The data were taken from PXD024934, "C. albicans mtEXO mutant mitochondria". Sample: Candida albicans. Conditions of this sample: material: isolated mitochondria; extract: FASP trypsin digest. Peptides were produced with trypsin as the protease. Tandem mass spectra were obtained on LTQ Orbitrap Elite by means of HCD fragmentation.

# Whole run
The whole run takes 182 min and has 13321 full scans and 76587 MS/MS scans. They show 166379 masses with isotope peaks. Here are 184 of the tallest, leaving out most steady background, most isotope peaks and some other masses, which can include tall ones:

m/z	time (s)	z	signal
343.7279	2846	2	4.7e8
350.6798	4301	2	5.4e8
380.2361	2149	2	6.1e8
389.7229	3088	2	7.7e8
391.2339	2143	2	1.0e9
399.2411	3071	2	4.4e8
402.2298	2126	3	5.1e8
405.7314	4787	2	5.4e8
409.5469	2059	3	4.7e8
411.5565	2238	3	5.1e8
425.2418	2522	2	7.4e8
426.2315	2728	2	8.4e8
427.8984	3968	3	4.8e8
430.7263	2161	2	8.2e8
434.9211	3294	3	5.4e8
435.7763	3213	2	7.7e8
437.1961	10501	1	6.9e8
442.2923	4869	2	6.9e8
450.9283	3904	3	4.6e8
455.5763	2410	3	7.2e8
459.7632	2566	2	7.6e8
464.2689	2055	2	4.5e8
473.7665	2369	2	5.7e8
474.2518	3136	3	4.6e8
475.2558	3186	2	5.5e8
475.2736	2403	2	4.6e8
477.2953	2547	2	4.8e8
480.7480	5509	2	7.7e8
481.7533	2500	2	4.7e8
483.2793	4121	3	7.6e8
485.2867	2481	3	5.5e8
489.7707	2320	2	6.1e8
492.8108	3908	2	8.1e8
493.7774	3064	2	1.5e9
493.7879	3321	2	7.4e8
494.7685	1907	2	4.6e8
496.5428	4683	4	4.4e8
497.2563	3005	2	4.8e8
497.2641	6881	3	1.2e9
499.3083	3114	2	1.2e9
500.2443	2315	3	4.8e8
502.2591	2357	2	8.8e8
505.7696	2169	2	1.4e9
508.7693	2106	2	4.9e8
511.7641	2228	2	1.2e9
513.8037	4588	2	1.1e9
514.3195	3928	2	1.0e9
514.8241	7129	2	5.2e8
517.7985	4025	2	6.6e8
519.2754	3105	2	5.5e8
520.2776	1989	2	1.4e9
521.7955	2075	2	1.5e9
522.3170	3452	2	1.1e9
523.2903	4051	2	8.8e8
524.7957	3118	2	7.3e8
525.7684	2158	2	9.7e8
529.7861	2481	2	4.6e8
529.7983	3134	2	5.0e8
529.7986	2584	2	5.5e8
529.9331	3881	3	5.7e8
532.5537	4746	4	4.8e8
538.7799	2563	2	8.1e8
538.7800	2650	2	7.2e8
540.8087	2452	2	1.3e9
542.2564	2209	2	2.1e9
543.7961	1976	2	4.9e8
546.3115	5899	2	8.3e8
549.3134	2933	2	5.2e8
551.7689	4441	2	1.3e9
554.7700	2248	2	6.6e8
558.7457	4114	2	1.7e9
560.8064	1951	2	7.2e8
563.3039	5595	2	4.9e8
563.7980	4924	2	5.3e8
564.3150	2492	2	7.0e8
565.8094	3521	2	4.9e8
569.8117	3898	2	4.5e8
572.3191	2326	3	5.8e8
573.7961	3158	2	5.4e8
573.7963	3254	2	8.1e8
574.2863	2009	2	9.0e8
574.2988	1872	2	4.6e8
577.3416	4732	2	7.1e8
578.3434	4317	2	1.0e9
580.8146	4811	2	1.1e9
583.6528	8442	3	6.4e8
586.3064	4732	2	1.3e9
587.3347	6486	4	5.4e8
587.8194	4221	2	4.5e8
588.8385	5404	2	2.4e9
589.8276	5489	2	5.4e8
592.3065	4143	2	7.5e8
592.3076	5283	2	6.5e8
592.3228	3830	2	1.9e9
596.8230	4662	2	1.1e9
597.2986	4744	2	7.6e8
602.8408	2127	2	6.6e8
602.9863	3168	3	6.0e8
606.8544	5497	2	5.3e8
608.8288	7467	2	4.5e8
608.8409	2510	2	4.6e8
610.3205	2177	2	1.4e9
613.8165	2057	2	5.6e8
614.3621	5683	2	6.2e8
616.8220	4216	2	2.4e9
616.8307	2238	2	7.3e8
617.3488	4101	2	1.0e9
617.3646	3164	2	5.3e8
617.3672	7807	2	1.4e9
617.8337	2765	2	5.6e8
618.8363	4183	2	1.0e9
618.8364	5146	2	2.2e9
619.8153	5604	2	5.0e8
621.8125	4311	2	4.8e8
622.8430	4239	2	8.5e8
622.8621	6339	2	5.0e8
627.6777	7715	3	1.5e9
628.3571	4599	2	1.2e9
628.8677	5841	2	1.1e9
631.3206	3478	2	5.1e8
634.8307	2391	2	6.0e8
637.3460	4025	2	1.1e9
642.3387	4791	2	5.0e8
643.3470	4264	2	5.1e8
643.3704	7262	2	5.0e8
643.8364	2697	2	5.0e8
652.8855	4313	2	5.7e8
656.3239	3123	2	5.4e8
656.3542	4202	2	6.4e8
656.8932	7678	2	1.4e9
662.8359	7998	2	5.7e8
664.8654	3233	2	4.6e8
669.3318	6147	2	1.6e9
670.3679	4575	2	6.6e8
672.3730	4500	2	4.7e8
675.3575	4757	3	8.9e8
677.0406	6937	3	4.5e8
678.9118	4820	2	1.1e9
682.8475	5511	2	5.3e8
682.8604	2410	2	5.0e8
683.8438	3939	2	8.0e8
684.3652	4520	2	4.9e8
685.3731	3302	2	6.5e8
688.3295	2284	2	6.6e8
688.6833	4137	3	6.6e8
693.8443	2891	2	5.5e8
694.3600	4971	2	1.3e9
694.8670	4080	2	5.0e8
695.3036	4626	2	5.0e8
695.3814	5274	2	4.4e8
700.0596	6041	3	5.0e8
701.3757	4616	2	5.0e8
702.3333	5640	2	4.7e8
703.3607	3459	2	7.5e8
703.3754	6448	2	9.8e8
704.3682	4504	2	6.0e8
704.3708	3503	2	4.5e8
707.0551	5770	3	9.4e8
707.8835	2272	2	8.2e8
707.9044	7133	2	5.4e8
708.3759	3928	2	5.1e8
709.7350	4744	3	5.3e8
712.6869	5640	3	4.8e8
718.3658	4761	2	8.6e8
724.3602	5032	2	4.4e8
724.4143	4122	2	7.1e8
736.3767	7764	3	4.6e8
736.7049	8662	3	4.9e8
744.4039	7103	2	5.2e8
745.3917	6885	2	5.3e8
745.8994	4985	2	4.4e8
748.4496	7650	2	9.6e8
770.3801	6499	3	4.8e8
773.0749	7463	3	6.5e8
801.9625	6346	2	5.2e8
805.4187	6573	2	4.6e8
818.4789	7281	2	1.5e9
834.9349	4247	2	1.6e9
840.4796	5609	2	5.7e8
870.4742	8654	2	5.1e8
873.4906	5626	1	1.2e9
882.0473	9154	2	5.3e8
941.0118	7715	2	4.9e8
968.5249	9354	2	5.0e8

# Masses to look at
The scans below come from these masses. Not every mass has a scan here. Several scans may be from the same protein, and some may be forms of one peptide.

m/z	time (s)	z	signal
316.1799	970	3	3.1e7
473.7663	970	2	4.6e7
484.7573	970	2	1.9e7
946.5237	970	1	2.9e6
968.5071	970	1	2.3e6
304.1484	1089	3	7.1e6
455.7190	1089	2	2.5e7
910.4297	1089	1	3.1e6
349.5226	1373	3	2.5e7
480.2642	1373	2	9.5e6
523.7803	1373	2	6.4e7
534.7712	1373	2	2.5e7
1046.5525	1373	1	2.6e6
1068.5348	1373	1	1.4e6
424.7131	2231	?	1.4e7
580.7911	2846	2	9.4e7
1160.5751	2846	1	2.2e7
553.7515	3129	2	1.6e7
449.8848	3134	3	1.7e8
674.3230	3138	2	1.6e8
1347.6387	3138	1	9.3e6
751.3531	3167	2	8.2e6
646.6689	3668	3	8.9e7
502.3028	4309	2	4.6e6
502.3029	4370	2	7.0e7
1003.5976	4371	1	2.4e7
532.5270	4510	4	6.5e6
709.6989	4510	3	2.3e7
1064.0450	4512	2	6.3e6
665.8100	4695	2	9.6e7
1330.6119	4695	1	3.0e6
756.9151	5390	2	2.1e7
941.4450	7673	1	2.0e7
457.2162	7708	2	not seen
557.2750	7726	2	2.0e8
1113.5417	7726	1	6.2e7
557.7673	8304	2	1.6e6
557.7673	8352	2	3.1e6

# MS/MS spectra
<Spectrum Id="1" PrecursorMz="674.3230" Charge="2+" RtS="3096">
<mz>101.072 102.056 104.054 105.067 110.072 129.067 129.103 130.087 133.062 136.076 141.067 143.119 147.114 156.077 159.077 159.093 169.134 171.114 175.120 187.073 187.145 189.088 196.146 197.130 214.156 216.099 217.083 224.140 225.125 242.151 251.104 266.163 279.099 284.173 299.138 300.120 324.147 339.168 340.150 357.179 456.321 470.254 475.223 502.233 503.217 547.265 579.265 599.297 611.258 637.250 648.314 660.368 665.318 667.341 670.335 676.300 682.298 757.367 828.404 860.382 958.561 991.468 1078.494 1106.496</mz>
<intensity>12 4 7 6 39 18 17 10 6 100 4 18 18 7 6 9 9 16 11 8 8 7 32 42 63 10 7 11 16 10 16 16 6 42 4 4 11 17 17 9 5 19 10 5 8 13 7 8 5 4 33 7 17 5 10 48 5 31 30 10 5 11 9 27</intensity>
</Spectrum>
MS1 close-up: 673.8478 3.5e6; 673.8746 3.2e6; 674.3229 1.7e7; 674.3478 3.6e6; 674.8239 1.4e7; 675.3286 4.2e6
Best match: QIDYASAEWHK
Est. probability: 0.99
From: 37 kDa cell surface protein (CSP37, P53707)
Peaks accounted for: {"101.072": "a1", "102.056": "imm(E)", "110.072": "imm(H)", "129.103": "y1-H2O", "130.087": "y1-NH3", "136.076": "imm(Y)", "141.067": "int AS-H2O", "147.114": "y1", "159.077": "int AS", "159.093": "imm(W)", "214.156": "a2", "224.140": "b2-H2O", "225.125": "b2-NH3", "242.151": "b2", "251.104": "int DY-CO", "266.163": "y2-H2O", "279.099": "int DY", "284.173": "y2", "324.147": "int WH", "339.168": "b3-H2O", "340.150": "b3-NH3", "357.179": "b3", "470.254": "y3", "502.233": "b4-H2O", "503.217": "b4-NH3", "599.297": "y4", "665.318": "parent-H2O++", "670.335": "y5", "757.367": "y6", "828.404": "y7", "860.382": "b8-H2O", "991.468": "y8", "1106.496": "y9"}

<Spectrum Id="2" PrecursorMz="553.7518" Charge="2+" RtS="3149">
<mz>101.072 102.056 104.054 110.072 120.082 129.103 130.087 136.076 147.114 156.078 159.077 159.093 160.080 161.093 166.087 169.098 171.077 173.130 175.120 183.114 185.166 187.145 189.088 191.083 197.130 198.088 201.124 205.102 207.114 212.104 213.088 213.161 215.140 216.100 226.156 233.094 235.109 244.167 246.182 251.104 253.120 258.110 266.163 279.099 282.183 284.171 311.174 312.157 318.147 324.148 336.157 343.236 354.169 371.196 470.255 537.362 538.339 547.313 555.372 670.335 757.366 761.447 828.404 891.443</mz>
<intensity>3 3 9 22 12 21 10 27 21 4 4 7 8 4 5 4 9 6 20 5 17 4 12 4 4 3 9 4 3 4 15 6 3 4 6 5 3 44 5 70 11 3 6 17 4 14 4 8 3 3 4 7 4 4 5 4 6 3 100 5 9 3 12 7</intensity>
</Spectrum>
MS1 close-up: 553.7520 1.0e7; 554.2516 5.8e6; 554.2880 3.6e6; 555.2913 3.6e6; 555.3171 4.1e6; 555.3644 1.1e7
Compared with scan 1, this peptide measures about 241.14 Da lighter. The peaks in common include that scan's y1, y2, y3, y5, y6 and y7.
Best match: DYASAEWHK
Est. probability: 0.99
From: 37 kDa cell surface protein (CSP37, P53707)
Peaks accounted for: {"102.056": "imm(E)", "110.072": "imm(H)", "129.103": "y1-H2O", "130.087": "y1-NH3", "136.076": "imm(Y)", "147.114": "y1", "159.093": "imm(W)", "251.104": "a2", "266.163": "y2-H2O", "279.099": "b2", "284.171": "y2", "470.255": "y3", "670.335": "y5", "757.366": "y6", "828.404": "y7"}

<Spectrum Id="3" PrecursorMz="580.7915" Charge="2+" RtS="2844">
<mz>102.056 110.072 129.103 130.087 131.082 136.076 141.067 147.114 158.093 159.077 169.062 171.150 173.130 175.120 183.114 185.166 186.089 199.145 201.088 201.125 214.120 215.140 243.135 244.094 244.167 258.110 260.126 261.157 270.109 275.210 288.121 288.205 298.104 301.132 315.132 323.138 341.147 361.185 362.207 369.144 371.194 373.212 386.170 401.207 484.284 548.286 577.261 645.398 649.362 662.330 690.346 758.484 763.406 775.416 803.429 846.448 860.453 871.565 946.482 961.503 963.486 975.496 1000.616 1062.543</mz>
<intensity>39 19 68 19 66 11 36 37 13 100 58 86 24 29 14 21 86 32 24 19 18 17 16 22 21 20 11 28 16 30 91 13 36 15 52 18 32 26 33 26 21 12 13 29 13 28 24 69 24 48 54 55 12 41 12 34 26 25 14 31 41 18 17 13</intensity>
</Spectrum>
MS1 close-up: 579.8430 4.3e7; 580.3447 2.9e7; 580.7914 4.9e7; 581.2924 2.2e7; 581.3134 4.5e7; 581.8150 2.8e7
Best match: ANEAINWTNK
Est. probability: 0.99
From: 37 kDa cell surface protein (CSP37, P53707)
Peaks accounted for: {"102.056": "imm(E)", "129.103": "y1-H2O", "130.087": "y1-NH3", "147.114": "y1", "158.093": "a2", "169.062": "b2-NH3", "186.089": "b2", "261.157": "y2", "298.104": "b3-NH3", "315.132": "b3", "362.207": "y3", "369.144": "b4-NH3", "386.170": "b4", "548.286": "y4", "662.330": "y5", "775.416": "y6", "846.448": "y7", "975.496": "y8"}

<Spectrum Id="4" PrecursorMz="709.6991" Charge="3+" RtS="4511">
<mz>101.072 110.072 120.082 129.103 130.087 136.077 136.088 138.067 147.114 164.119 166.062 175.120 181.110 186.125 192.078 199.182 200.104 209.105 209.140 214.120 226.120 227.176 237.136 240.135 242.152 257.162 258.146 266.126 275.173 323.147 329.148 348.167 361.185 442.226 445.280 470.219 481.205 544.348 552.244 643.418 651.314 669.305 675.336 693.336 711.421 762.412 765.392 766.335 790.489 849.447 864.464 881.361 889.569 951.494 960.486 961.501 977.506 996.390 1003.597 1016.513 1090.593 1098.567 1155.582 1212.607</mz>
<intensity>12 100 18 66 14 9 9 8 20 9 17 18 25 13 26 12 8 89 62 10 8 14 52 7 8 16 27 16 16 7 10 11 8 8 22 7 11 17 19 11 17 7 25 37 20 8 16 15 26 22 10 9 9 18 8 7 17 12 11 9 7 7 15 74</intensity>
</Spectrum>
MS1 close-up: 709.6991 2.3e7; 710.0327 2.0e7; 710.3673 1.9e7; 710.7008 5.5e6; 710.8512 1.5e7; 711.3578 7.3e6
Best match: HVEDAVDN(deam)DKNVFVVGIQK
Est. probability: 0.98
From: 37 kDa cell surface protein (CSP37, P53707)
Peaks accounted for: {"101.072": "imm(Q)", "110.072": "imm(H)", "120.082": "imm(F)", "129.103": "y1-H2O", "130.087": "y1-NH3", "147.114": "y1", "209.140": "a2", "237.136": "b2", "257.162": "y2-H2O", "258.146": "y2-NH3", "275.173": "y2", "348.167": "b3-H2O", "445.280": "y4", "481.205": "b4", "544.348": "y5", "552.244": "b5", "643.418": "y6", "651.314": "b6", "669.305": "b12++", "766.335": "b7", "790.489": "y7", "881.361": "b8", "996.390": "b9", "1003.597": "y9"}

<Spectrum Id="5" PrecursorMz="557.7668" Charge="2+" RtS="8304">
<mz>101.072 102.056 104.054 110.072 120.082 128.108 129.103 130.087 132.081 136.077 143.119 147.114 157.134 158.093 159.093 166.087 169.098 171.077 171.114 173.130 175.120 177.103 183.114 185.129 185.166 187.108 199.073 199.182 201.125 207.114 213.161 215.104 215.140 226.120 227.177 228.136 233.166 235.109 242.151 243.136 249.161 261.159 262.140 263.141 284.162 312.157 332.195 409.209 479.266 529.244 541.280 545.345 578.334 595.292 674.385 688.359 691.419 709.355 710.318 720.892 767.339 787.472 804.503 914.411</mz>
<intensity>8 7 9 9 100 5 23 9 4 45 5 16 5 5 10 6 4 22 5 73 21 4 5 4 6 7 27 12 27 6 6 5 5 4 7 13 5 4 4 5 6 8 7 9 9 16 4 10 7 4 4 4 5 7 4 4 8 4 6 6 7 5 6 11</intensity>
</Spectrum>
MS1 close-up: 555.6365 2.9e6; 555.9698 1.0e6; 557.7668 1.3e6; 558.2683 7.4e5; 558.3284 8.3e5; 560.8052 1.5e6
Best match: SIFGN(deam)WFDK
Est. probability: 0.99
From: 37 kDa cell surface protein (CSP37, P53707)
Peaks accounted for: {"120.082": "imm(F)", "129.103": "y1-H2O", "130.087": "y1-NH3", "147.114": "y1", "159.093": "imm(W)", "173.130": "a2", "183.114": "b2-H2O", "201.125": "b2", "233.166": "int IF-CO", "261.159": "int IF", "262.140": "y2", "409.209": "y3", "595.292": "y4", "710.318": "y5", "767.339": "y6", "914.411": "y7"}

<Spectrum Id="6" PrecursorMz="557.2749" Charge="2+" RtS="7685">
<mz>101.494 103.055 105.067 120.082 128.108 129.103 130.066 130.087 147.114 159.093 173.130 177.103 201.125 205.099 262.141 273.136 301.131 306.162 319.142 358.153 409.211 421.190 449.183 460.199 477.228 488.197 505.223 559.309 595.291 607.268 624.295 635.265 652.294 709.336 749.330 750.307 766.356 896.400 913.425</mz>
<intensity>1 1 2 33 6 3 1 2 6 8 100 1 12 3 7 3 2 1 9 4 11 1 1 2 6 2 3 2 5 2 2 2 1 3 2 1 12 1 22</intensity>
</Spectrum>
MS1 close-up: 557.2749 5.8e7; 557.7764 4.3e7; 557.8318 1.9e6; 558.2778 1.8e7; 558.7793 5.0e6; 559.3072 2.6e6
Compared with scan 5, this peptide measures about 0.98 Da lighter. Recurring here: that scan's b2, y1, y2, y3 and y4. Moved by the same mass: that scan's y5 to 709.336, y6 to 766.356, y7 to 913.425.
Best match: SIFGNWFDK
Est. probability: 0.99
From: 37 kDa cell surface protein (CSP37, P53707)
Peaks accounted for: {"120.082": "imm(F)", "129.103": "y1-H2O", "130.087": "y1-NH3", "147.114": "y1", "159.093": "imm(W)", "173.130": "a2", "177.103": "int FG-CO", "201.125": "b2", "205.099": "int FG", "262.141": "y2", "273.136": "int NW-CO", "301.131": "int NW", "319.142": "int FGN", "358.153": "int GNW", "409.211": "y3", "449.183": "int WFD", "505.223": "int FGNW", "595.291": "y4", "709.336": "y5", "749.330": "y6-NH3", "766.356": "y6", "896.400": "y7-NH3", "913.425": "y7"}

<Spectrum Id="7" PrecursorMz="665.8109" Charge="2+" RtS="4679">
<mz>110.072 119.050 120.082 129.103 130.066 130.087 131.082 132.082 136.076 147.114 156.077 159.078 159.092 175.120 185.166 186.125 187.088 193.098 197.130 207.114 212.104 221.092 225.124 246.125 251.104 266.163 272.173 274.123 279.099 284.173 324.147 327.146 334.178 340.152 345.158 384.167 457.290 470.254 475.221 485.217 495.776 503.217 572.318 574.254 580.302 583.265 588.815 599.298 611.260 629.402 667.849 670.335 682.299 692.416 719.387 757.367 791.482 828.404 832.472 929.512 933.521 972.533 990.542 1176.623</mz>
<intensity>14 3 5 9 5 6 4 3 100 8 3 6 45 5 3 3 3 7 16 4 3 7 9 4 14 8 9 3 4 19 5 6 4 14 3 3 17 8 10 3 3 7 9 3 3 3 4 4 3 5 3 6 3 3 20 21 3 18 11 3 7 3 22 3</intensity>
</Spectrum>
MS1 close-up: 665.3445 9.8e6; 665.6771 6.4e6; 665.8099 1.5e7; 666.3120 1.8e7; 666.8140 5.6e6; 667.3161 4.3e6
Relative to scan 1, this peptide measures about 17.02 Da lighter. Shared peaks include that scan's y1, y2, y3, y4, y5, y6 and y7. Shifted by that mass: scan 1's b2 to 225.124, b3 to 340.152.
Best match: (pyro)-QIDYASAEWHK
Est. probability: 0.99
From: 37 kDa cell surface protein (CSP37, P53707)
Peaks accounted for: {"110.072": "imm(H)", "129.103": "y1-H2O", "130.087": "y1-NH3", "131.082": "int AS-CO", "136.076": "imm(Y)", "147.114": "y1", "159.078": "int AS", "159.092": "imm(W)", "197.130": "a2", "207.114": "b2-H2O", "225.124": "b2", "251.104": "int DY-CO", "266.163": "y2-H2O", "279.099": "int DY", "284.173": "y2", "324.147": "int WH", "340.152": "b3", "470.254": "y3", "475.221": "a4", "503.217": "b4", "574.254": "b5", "599.298": "y4", "670.335": "y5", "757.367": "y6", "828.404": "y7"}

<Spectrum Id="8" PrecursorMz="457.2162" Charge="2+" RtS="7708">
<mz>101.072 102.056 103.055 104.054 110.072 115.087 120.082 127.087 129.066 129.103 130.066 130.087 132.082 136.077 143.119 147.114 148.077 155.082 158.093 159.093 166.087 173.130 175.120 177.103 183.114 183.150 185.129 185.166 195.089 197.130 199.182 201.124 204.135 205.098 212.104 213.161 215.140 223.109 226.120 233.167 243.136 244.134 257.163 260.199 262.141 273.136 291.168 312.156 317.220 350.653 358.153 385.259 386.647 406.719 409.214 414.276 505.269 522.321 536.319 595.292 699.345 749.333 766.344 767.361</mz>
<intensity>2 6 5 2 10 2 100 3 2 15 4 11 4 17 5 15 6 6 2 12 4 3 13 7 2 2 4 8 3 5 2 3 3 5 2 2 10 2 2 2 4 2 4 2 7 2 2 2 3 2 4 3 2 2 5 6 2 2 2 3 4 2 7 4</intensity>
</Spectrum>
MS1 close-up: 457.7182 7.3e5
Relative to scan 6, the neutral mass is about 200.12 Da lighter. Recurring here: that scan's y1, y2, y3 and y4.
Best match: FGNWFDK
Est. probability: 0.99
From: 37 kDa cell surface protein (CSP37, P53707)
Peaks accounted for: {"120.082": "imm(F)", "129.103": "y1-H2O", "130.087": "y1-NH3", "147.114": "y1", "159.093": "imm(W)", "177.103": "a2", "205.098": "b2", "244.134": "y2-H2O", "262.141": "y2", "358.153": "int GNW", "409.214": "y3", "595.292": "y4", "749.333": "y6-NH3"}

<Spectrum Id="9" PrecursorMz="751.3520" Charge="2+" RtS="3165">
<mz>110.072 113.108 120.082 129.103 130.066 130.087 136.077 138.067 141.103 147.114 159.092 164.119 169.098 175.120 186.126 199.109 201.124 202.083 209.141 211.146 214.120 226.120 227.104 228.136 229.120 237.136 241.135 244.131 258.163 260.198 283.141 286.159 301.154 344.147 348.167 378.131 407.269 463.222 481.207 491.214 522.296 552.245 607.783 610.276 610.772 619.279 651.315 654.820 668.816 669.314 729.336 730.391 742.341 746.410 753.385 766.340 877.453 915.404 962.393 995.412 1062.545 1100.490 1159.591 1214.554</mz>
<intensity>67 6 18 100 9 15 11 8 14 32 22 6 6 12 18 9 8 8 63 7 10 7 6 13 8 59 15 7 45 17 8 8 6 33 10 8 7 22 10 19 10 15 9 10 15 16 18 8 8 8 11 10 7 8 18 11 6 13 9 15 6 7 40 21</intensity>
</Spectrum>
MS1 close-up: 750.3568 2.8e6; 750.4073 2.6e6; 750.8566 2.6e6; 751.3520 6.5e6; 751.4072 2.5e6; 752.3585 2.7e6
Against scan 4, the neutral mass is about 625.39 Da lighter. The peaks in common include that scan's b2, b4, b5, b6 and b7.
Best match: HVEDAVDNDKNVF
Est. probability: 0.99
From: 37 kDa cell surface protein (CSP37, P53707)
Peaks accounted for: {"110.072": "imm(H)", "120.082": "imm(F)", "209.141": "a2", "237.136": "b2", "344.147": "int VED", "348.167": "b3-H2O", "481.207": "b4", "552.245": "b5", "610.276": "b11-H2O++", "610.772": "b11-NH3++", "619.279": "b11++", "651.315": "b6", "668.816": "b12++", "669.314": "b12++ 13C", "766.340": "b7", "995.412": "b9"}

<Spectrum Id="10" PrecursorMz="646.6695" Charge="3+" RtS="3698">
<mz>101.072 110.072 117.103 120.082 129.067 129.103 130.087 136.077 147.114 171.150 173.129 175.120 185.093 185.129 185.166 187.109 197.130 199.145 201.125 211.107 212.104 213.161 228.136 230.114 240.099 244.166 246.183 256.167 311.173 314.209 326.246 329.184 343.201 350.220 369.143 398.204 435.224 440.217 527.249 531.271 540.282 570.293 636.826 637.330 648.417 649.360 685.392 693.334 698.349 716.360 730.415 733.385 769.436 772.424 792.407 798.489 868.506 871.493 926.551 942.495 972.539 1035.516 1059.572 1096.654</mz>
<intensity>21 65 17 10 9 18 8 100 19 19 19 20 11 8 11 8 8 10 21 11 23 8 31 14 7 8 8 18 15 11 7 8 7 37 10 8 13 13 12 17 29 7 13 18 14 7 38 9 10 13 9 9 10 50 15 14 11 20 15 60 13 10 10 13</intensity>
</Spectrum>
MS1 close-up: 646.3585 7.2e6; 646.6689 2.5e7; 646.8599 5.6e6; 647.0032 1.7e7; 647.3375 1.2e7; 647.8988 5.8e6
Best match: VQTGTTQYSTVSPNVEVK
Est. probability: 0.99
From: 37 kDa cell surface protein (CSP37, P53707)
Peaks accounted for: {"101.072": "imm(Q)", "129.103": "y1-H2O", "130.087": "y1-NH3", "136.077": "imm(Y)", "147.114": "y1", "211.107": "b2-NH3", "228.136": "b2", "246.183": "y2", "311.173": "b3-H2O", "329.184": "b3", "343.201": "y6++", "398.204": "int VSPN", "440.217": "int PNVE", "570.293": "b6-H2O", "685.392": "y6", "698.349": "b7-H2O", "716.360": "b7", "772.424": "y7", "871.493": "y8", "972.539": "y9", "1059.572": "y10"}

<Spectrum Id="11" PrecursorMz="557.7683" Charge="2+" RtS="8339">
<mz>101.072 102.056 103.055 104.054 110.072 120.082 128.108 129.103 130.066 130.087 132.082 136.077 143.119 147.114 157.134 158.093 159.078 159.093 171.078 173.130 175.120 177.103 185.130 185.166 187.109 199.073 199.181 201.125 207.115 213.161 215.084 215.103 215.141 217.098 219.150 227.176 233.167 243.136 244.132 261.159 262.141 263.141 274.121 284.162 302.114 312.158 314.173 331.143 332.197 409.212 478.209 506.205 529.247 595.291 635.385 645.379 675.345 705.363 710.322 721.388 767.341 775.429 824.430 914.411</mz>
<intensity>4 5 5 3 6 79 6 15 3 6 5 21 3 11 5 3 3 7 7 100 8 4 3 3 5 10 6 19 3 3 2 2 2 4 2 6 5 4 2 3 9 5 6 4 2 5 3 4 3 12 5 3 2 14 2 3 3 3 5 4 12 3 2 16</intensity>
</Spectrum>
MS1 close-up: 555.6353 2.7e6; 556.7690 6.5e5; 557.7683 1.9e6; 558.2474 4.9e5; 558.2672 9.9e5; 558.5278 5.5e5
Same precursor as scan 5. The peaks in common include that scan's b2, y1, y2, y3, y4, y5, y6 and y7.
Best match: SIFGN(deam)WFDK
Est. probability: 0.99
From: 37 kDa cell surface protein (CSP37, P53707)
Peaks accounted for: {"120.082": "imm(F)", "129.103": "y1-H2O", "130.087": "y1-NH3", "147.114": "y1", "159.093": "imm(W)", "173.130": "a2", "201.125": "b2", "233.167": "int IF-CO", "244.132": "y2-H2O", "261.159": "int IF", "262.141": "y2", "274.121": "int N(deam)W-CO", "302.114": "int N(deam)W", "409.212": "y3", "506.205": "int FGN(deam)W", "595.291": "y4", "710.322": "y5", "767.341": "y6", "914.411": "y7"}

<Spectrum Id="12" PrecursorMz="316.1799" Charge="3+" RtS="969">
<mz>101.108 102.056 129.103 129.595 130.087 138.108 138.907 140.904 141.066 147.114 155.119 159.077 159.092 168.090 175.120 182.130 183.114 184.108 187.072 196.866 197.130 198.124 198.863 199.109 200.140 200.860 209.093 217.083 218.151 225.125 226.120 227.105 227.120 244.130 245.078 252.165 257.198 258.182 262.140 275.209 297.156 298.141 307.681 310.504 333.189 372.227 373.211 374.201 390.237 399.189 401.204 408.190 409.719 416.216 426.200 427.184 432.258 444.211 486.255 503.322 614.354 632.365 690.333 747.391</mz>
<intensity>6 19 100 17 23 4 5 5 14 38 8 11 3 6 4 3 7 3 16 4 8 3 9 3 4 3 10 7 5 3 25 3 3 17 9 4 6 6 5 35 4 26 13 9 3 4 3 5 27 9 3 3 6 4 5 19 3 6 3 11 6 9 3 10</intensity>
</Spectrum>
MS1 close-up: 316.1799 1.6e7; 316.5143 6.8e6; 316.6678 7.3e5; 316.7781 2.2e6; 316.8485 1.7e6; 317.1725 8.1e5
Best match: KADELDKK
Est. probability: 0.99
From: 37 kDa cell surface protein (CSP37, P53707)
Peaks accounted for: {"101.108": "a1", "102.056": "imm(E)", "129.103": "y1-H2O", "129.595": "y2-NH3++", "130.087": "y1-NH3", "138.108": "y2++", "147.114": "y1", "159.077": "int AD-CO", "182.130": "b2-H2O", "183.114": "b2-NH3", "187.072": "int AD", "200.140": "b2", "217.083": "int DE-CO", "244.130": "int DK", "245.078": "int DE", "252.165": "y4++", "257.198": "y2-H2O", "258.182": "y2-NH3", "275.209": "y2", "297.156": "b3-H2O", "298.141": "b3-NH3", "307.681": "y5-H2O++", "310.504": "parent-NH3+++", "372.227": "y3-H2O", "373.211": "y3-NH3", "374.201": "y6++", "390.237": "y3", "401.204": "y7-NH3++", "409.719": "y7++", "416.216": "a4", "426.200": "b4-H2O", "427.184": "b4-NH3", "444.211": "b4", "486.255": "int ELDK", "503.322": "y4", "614.354": "y5-H2O", "632.365": "y5", "747.391": "y6"}

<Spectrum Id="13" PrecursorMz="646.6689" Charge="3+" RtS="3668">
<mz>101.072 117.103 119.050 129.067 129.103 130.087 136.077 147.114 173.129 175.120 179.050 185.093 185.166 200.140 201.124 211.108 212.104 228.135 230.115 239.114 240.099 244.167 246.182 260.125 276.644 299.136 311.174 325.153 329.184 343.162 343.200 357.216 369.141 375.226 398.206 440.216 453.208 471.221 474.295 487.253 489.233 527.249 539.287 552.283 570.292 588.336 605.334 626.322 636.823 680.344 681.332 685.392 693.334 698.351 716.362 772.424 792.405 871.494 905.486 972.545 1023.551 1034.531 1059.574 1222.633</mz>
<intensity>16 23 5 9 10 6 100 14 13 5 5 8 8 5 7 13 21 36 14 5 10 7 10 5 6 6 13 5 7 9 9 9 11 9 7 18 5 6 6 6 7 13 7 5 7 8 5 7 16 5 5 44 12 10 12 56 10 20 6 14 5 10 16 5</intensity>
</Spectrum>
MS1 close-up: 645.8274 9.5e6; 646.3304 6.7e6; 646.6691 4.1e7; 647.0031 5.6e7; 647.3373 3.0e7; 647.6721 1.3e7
The same precursor as scan 10. Recurring here: scan 10's y1, y2, y6, y6++, y7, y8, y9 and y10.
Best match: VQTGTTQYSTVSPNVEVK
Est. probability: 0.99
From: 37 kDa cell surface protein (CSP37, P53707)
Peaks accounted for: {"101.072": "imm(Q)", "129.103": "y1-H2O", "130.087": "y1-NH3", "136.077": "imm(Y)", "147.114": "y1", "173.129": "int TV-CO", "185.093": "int SP", "200.140": "a2", "201.124": "int TV", "211.108": "b2-NH3", "212.104": "int PN", "228.135": "b2", "230.115": "int QT", "246.182": "y2", "260.125": "int TGT", "299.136": "int SPN", "311.174": "b3-H2O", "325.153": "int NVE-H2O", "329.184": "b3", "343.162": "int NVE", "343.200": "y6++", "357.216": "y3-H2O", "375.226": "y3", "398.206": "int VSPN", "440.216": "int PNVE", "474.295": "y4", "487.253": "b5", "539.287": "int PNVEV", "570.292": "b6-H2O", "588.336": "y5", "685.392": "y6", "698.351": "b7-H2O", "716.362": "b7", "772.424": "y7", "871.494": "y8", "972.545": "y9", "1059.574": "y10", "1222.633": "y11"}
Probable co-eluting peptide: QQELVQNFER, 2+, precursor 645.83. Ions: y1 175.120, y5 693.334, y6 792.405, y7 905.486, y8 1034.531

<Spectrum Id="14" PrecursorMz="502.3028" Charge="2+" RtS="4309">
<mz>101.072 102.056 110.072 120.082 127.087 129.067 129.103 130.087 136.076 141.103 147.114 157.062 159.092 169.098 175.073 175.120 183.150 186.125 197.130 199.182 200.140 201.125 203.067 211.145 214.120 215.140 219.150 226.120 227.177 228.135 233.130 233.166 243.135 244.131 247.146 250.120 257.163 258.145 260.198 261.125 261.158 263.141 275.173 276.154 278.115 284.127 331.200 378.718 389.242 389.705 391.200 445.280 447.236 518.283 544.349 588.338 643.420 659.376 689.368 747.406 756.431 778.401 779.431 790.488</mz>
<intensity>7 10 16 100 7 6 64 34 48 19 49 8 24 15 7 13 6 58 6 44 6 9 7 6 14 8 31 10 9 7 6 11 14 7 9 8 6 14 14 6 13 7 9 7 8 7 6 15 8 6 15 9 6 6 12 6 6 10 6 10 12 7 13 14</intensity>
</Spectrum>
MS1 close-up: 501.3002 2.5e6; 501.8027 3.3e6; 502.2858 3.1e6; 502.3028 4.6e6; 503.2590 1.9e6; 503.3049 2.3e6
Compared with scan 4, the neutral mass is about 1123.48 Da lighter. Recurring here: scan 4's y1, y2, y4, y5, y6 and y7.
Best match: NVFVVGIQK
Est. probability: 0.99
From: 37 kDa cell surface protein (CSP37, P53707)
Peaks accounted for: {"101.072": "imm(Q)", "120.082": "imm(F)", "129.103": "y1-H2O", "130.087": "y1-NH3", "147.114": "y1", "186.125": "a2", "214.120": "b2", "257.163": "y2-H2O", "258.145": "y2-NH3", "275.173": "y2", "445.280": "y4", "544.349": "y5", "643.420": "y6", "790.488": "y7"}

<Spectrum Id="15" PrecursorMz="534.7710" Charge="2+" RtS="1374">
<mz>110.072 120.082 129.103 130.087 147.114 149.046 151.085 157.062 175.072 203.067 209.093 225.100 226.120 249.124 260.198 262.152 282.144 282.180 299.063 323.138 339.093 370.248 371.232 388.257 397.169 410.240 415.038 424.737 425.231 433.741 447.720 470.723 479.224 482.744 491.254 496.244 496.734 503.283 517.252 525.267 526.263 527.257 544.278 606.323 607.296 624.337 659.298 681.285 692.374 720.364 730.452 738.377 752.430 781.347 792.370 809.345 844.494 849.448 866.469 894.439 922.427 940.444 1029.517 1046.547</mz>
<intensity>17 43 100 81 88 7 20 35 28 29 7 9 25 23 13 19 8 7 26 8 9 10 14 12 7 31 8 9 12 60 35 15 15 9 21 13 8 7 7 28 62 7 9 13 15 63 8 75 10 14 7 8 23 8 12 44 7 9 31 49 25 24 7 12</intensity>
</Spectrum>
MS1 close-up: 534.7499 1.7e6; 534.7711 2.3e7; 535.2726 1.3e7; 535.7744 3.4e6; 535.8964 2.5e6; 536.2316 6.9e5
Best match: SDNKVDQLK and a sodium ion in place of a proton (+21.982 Da), position not fixed by the fragments
Est. probability: 0.90
From: 37 kDa cell surface protein (CSP37, P53707)
Peaks accounted for: {"129.103": "y1-H2O", "130.087": "y1-NH3", "147.114": "y1", "175.072": "a2", "203.067": "b2", "260.198": "y2", "370.248": "y3-H2O", "371.232": "y3-NH3", "388.257": "y3", "424.737": "y7-H2O++", "425.231": "y7-NH3++", "433.741": "y7++", "479.224": "int NKVD(na)", "482.744": "y8-NH3++", "491.254": "y8++", "525.267": "y4", "526.263": "parent-NH3++", "544.278": "b5", "606.323": "y5-H2O", "624.337": "y5", "681.285": "b6", "752.430": "y6", "781.347": "a7", "809.345": "b7", "849.448": "y7-NH3", "866.469": "y7", "894.439": "a8", "922.427": "b8"}

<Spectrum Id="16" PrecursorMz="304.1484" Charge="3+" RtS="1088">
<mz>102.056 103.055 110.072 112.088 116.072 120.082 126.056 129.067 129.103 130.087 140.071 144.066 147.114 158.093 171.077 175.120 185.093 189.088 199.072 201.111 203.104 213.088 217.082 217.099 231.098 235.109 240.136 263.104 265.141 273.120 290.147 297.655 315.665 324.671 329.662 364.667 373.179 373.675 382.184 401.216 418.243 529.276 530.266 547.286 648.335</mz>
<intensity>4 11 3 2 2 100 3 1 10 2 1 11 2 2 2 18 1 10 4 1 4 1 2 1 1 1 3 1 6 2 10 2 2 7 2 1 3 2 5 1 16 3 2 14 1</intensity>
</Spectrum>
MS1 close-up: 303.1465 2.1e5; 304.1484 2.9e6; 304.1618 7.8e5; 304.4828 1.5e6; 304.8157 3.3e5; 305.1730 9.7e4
Best match: FDTEKDR
Est. probability: 0.99
From: 37 kDa cell surface protein (CSP37, P53707)
Peaks accounted for: {"102.056": "imm(E)", "112.088": "imm(R-NH3)", "120.082": "imm(F)", "158.093": "y1-NH3", "175.120": "y1", "189.088": "int DT-CO", "199.072": "int DT-H2O", "201.111": "y3-NH3++", "203.104": "int TE-CO", "213.088": "int TE-H2O", "217.082": "int DT", "231.098": "int TE", "235.109": "a2", "263.104": "b2", "265.141": "y4-H2O++", "273.120": "y2-NH3", "290.147": "y2", "315.665": "y5-H2O++", "324.671": "y5++", "373.179": "y6-H2O++", "373.675": "y6-NH3++", "382.184": "y6++", "401.216": "y3-NH3", "418.243": "y3", "529.276": "y4-H2O", "547.286": "y4", "648.335": "y5"}

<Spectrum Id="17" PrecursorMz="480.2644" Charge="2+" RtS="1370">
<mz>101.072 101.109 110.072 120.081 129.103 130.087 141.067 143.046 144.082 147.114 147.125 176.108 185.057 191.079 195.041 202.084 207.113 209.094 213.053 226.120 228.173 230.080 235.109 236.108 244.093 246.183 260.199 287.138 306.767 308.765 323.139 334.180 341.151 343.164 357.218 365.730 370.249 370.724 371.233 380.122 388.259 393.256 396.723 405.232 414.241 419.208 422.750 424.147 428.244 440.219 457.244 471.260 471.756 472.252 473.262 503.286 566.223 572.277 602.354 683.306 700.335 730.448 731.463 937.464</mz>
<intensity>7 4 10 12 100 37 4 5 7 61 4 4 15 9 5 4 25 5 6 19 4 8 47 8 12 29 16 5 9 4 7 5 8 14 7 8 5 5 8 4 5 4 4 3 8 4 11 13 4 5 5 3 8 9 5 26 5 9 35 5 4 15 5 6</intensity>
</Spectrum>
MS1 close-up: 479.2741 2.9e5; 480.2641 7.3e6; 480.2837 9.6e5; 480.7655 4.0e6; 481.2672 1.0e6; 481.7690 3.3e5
Against scan 15, this peptide measures about 109.01 Da lighter. The two peak together, so the shorter may have broken off the longer in the ion source. Shared peaks include that scan's y1, y2 and y3. Shifted by that mass: that scan's b6 to 572.277 (b5 here), b7 to 700.335 (b6 here).
Best match: DNKVDQLK
Est. probability: 0.99
From: 37 kDa cell surface protein (CSP37, P53707)
Peaks accounted for: {"101.072": "imm(Q)", "101.109": "imm(K)", "129.103": "y1-H2O", "130.087": "y1-NH3", "147.114": "y1", "202.084": "a2", "213.053": "b2-NH3", "230.080": "b2", "260.199": "y2", "341.151": "b3-NH3", "343.164": "int VDQ", "357.218": "y6-NH3++", "365.730": "y6++", "370.249": "y3-H2O", "371.233": "y3-NH3", "388.259": "y3", "414.241": "y7-NH3++", "422.750": "y7++", "440.219": "b4-NH3", "457.244": "b4", "471.260": "parent-H2O++", "471.756": "parent-NH3++", "503.286": "y4", "572.277": "b5", "602.354": "y5", "683.306": "b6-NH3", "700.335": "b6", "730.448": "y6"}

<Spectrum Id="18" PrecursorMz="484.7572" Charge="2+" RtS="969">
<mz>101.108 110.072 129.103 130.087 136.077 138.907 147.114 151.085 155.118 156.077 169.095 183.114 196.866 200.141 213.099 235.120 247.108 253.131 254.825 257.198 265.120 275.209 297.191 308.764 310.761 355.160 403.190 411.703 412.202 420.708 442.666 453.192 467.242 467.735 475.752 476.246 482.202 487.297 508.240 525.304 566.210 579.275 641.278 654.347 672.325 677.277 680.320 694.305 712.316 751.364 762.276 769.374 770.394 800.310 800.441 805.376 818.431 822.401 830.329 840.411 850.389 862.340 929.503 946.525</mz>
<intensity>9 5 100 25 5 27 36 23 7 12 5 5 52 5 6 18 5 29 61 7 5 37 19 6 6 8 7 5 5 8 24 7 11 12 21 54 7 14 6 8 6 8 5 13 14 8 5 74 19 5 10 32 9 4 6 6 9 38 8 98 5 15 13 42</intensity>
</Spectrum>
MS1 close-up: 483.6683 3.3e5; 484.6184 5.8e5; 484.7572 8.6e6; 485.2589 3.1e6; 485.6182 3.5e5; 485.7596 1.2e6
Against scan 12, the neutral mass is about 21.98 Da heavier. Recurring here: that scan's b2, y1 and y2. Moved by the same mass, divided by the ion's charge: scan 12's y5 to 654.347, y6 to 769.374, y7++ to 420.708.
Best match: KADELDKK with a sodium ion in place of a proton (+21.982 Da); the site is not settled
Est. probability: 0.90
From: 37 kDa cell surface protein (CSP37, P53707)
Peaks accounted for: {"101.108": "a1", "129.103": "y1-H2O", "130.087": "y1-NH3", "147.114": "y1", "183.114": "b2-NH3", "200.141": "b2", "257.198": "y2-H2O", "275.209": "y2", "403.190": "b7-NH3++", "411.703": "b7++", "412.202": "b7++ 13C", "420.708": "y7++", "475.752": "parent-H2O++", "476.246": "parent-NH3++", "508.240": "int E(na)LDK", "579.275": "b5", "654.347": "y5", "677.277": "b6-NH3", "694.305": "b6", "751.364": "y6-H2O", "769.374": "y6", "805.376": "b7-NH3", "822.401": "b7", "840.411": "y7"}

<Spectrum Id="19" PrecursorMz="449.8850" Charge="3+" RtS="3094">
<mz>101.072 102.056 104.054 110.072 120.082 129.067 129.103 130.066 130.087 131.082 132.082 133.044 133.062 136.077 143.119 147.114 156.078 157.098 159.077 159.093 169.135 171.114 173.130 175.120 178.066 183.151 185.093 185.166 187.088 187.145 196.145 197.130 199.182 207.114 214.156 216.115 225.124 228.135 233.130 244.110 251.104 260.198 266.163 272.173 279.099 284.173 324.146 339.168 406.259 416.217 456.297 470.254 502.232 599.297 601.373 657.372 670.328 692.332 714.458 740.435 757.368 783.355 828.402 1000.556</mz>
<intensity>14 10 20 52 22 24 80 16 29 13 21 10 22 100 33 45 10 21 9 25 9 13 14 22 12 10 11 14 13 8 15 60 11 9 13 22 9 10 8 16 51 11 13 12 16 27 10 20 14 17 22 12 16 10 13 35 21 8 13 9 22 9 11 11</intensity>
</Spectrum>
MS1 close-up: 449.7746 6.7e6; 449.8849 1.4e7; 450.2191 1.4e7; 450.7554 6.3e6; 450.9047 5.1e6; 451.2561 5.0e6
Same neutral mass as scan 1, in a different charge state and at about the same time. The peaks in common include that scan's y1, y2, y3, y4, y5, y6 and y7.
Best match: QIDYASAEWHK
Est. probability: 0.99
From: 37 kDa cell surface protein (CSP37, P53707)
Peaks accounted for: {"101.072": "a1", "102.056": "imm(E)", "110.072": "imm(H)", "129.103": "y1-H2O", "130.087": "y1-NH3", "136.077": "imm(Y)", "147.114": "y1", "159.093": "imm(W)", "214.156": "a2", "225.124": "b2-NH3", "266.163": "y2-H2O", "284.173": "y2", "339.168": "b3-H2O", "470.254": "y3", "502.232": "b4-H2O", "599.297": "y4", "670.328": "y5", "757.368": "y6", "828.402": "y7"}

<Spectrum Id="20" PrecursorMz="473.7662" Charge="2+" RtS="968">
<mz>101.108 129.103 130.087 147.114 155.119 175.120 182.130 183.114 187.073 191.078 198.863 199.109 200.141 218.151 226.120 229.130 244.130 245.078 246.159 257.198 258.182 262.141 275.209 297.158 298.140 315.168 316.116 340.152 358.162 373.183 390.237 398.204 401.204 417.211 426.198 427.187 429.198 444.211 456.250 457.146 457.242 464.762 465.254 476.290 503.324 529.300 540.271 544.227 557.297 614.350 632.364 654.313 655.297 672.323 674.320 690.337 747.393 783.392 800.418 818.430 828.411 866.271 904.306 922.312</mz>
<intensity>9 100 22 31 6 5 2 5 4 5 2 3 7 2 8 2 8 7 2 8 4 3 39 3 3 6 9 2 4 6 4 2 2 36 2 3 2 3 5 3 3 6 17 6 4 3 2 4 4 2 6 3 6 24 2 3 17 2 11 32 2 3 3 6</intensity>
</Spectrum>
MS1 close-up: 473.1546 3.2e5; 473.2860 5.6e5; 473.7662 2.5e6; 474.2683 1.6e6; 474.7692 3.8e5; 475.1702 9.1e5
The same neutral mass as scan 12, in a different charge state and at about the same time. Shared peaks include scan 12's b2, b4, y1, y2, y3, y4, y5 and y6.
Best match: KADELDKK
Est. probability: 0.99
From: 37 kDa cell surface protein (CSP37, P53707)
Peaks accounted for: {"101.108": "a1", "129.103": "y1-H2O", "130.087": "y1-NH3", "147.114": "y1", "182.130": "b2-H2O", "183.114": "b2-NH3", "187.073": "int AD", "200.141": "b2", "244.130": "int DK", "245.078": "int DE", "257.198": "y2-H2O", "258.182": "y2-NH3", "275.209": "y2", "297.158": "b3-H2O", "298.140": "b3-NH3", "315.168": "b3", "316.116": "int ADE", "340.152": "int DEL-H2O", "358.162": "int DEL", "390.237": "y3", "401.204": "y7-NH3++", "426.198": "b4-H2O", "427.187": "b4-NH3", "429.198": "int ADEL", "444.211": "b4", "464.762": "parent-H2O++", "465.254": "parent-NH3++", "503.324": "y4", "529.300": "a5", "540.271": "b5-NH3", "557.297": "b5", "614.350": "y5-H2O", "632.364": "y5", "654.313": "b6-H2O", "655.297": "b6-NH3", "672.323": "b6", "747.393": "y6", "783.392": "b7-NH3", "800.418": "b7", "818.430": "y7"}

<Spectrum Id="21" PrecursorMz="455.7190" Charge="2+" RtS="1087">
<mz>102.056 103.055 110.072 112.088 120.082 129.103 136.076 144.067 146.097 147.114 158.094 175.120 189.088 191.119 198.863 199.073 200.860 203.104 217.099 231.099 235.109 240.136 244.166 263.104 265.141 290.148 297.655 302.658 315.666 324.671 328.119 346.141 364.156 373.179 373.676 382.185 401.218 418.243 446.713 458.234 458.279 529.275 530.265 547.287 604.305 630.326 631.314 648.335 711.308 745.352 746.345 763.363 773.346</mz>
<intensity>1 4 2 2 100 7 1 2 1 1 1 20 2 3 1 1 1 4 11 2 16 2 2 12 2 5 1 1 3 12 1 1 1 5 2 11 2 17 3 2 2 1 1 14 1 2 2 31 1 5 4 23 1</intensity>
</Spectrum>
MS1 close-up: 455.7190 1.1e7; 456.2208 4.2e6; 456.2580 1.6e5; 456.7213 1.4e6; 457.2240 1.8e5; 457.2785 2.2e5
Same neutral mass as scan 16, in a different charge state and at about the same time. Shared peaks include scan 16's b2, y1, y2, y3, y4, y5, y5++ and y6++.
Best match: FDTEKDR
Est. probability: 0.99
From: 37 kDa cell surface protein (CSP37, P53707)
Peaks accounted for: {"102.056": "imm(E)", "112.088": "imm(R-NH3)", "120.082": "imm(F)", "158.094": "y1-NH3", "175.120": "y1", "203.104": "int TE-CO", "231.099": "int TE", "235.109": "a2", "263.104": "b2", "265.141": "y4-H2O++", "290.148": "y2", "315.666": "y5-H2O++", "324.671": "y5++", "346.141": "b3-H2O", "364.156": "b3", "373.179": "y6-H2O++", "373.676": "y6-NH3++", "382.185": "y6++", "401.218": "y3-NH3", "418.243": "y3", "446.713": "parent-H2O++", "529.275": "y4-H2O", "530.265": "y4-NH3", "547.287": "y4", "630.326": "y5-H2O", "631.314": "y5-NH3", "648.335": "y5", "745.352": "y6-H2O", "763.363": "y6"}

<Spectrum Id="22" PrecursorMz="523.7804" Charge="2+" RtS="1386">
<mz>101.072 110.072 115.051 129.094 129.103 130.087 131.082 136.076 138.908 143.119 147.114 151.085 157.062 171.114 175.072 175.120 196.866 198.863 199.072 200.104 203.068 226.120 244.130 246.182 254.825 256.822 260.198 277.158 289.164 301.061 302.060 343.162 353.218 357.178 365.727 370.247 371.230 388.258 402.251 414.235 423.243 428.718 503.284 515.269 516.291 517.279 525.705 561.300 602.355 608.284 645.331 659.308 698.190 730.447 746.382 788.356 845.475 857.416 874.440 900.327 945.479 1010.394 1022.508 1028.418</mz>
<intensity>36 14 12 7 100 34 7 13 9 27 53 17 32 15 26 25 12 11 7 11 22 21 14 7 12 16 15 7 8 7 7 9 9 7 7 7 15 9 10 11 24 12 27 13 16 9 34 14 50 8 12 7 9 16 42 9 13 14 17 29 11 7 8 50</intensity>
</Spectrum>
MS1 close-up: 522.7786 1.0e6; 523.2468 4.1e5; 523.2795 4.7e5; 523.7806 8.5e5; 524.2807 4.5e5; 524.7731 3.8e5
Relative to scan 15, this peptide measures about 21.98 Da lighter. Recurring here: scan 15's b2, y1, y2 and y3. Moved by the same mass: scan 15's b6 to 659.308, y4 to 503.284, y5 to 602.355, y6 to 730.447.
Best match: SDNKVDQLK
Est. probability: 0.99
From: 37 kDa cell surface protein (CSP37, P53707)
Peaks accounted for: {"101.072": "imm(Q)", "129.103": "y1-H2O", "130.087": "y1-NH3", "147.114": "y1", "175.072": "a2", "203.068": "b2", "260.198": "y2", "343.162": "int VDQ", "357.178": "int DQL", "365.727": "y6++", "370.247": "y3-H2O", "371.230": "y3-NH3", "388.258": "y3", "414.235": "y7-NH3++", "503.284": "y4", "515.269": "parent-NH3++", "602.355": "y5", "659.308": "b6", "730.447": "y6"}
Probable co-eluting peptide: VAQTENLNR, 2+, precursor 522.78. Ions: b2 171.114, y1 175.120, y2 289.164, y3 402.251, y4 516.291, y5 645.331, y6 746.382, y7 874.440, y8 945.479

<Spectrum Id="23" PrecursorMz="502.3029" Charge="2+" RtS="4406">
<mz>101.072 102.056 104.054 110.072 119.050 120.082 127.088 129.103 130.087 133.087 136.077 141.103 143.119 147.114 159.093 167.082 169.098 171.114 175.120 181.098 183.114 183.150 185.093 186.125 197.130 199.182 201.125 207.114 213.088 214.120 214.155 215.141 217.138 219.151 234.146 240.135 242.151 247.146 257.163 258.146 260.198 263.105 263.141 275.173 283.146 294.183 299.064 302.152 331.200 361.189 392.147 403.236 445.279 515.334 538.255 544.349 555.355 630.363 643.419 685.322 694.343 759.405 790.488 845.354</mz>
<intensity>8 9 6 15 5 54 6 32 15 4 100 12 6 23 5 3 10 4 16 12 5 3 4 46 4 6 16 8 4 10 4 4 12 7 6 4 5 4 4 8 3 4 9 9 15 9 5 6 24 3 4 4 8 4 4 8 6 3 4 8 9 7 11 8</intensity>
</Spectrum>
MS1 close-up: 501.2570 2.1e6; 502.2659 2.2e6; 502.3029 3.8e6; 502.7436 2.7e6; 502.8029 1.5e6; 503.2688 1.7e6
The same precursor as scan 14, but 2 min later. Recurring here: scan 14's b2, y1, y2, y4, y5, y6 and y7.
Best match: NVFVVGIQK
Est. probability: 0.99
From: 37 kDa cell surface protein (CSP37, P53707)
Peaks accounted for: {"101.072": "imm(Q)", "120.082": "imm(F)", "129.103": "y1-H2O", "130.087": "y1-NH3", "147.114": "y1", "186.125": "a2", "214.120": "b2", "257.163": "y2-H2O", "258.146": "y2-NH3", "275.173": "y2", "361.189": "b3", "403.236": "int FVVG", "445.279": "y4", "544.349": "y5", "643.419": "y6", "790.488": "y7"}

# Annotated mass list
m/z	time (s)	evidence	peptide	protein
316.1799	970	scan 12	KADELDKK	CSP37
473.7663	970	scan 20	KADELDKK	CSP37
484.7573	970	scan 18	KADELDKK, carrying a sodium ion in place of a proton (+21.982 Da) at an undetermined site	CSP37
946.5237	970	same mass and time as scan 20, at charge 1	KADELDKK	CSP37
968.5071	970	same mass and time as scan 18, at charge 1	KADELDKK + a sodium ion in place of a proton (+21.982 Da) (site open)	CSP37
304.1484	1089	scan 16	FDTEKDR	CSP37
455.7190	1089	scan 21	FDTEKDR	CSP37
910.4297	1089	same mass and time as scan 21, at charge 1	FDTEKDR	CSP37
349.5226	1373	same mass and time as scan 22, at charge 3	SDNKVDQLK	CSP37
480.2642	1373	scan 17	DNKVDQLK	CSP37
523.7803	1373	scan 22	SDNKVDQLK	CSP37
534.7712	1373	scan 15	SDNKVDQLK and a sodium ion in place of a proton (+21.982 Da), position not fixed by the fragments	CSP37
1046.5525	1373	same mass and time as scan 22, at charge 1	SDNKVDQLK	CSP37
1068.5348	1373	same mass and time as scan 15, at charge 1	SDNKVDQLK, carrying a sodium ion in place of a proton (+21.982 Da) at an undetermined site	CSP37
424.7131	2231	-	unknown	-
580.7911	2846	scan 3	ANEAINWTNK	CSP37
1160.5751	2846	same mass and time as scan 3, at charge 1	ANEAINWTNK	CSP37
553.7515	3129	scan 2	DYASAEWHK	CSP37
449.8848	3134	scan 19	QIDYASAEWHK	CSP37
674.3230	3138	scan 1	QIDYASAEWHK	CSP37
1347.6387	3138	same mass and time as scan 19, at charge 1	QIDYASAEWHK	CSP37
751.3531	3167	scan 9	HVEDAVDNDKNVF	CSP37
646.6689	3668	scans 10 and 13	VQTGTTQYSTVSPNVEVK	CSP37
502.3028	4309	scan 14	NVFVVGIQK	CSP37
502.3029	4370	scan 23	NVFVVGIQK	CSP37
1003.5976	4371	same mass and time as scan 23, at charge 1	NVFVVGIQK	CSP37
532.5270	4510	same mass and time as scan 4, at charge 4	HVEDAVDN(deam)DKNVFVVGIQK	CSP37
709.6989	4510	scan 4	HVEDAVDN(deam)DKNVFVVGIQK	CSP37
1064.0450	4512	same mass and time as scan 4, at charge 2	HVEDAVDN(deam)DKNVFVVGIQK	CSP37
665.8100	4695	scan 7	(pyro)-QIDYASAEWHK	CSP37
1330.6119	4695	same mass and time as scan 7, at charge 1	(pyro)-QIDYASAEWHK	CSP37
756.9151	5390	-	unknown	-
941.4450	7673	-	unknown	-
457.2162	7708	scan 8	FGNWFDK	CSP37
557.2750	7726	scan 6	SIFGNWFDK	CSP37
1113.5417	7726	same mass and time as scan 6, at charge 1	SIFGNWFDK	CSP37
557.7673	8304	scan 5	SIFGN(deam)WFDK	CSP37
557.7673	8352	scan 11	SIFGN(deam)WFDK	CSP37

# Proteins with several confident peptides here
- Scans 1, 2, 3, 4, 5, 6, 7, 8, 9, 10, 11, 12, 13, 14, 15, 16, 17, 18, 19, 20, 21, 22 and 23: 13 peptides of 37 kDa cell surface protein (CSP37, P53707). These scans cover residues 95-113, 126-143, 146-163, 191-219 and 250-256 of its 321 residues.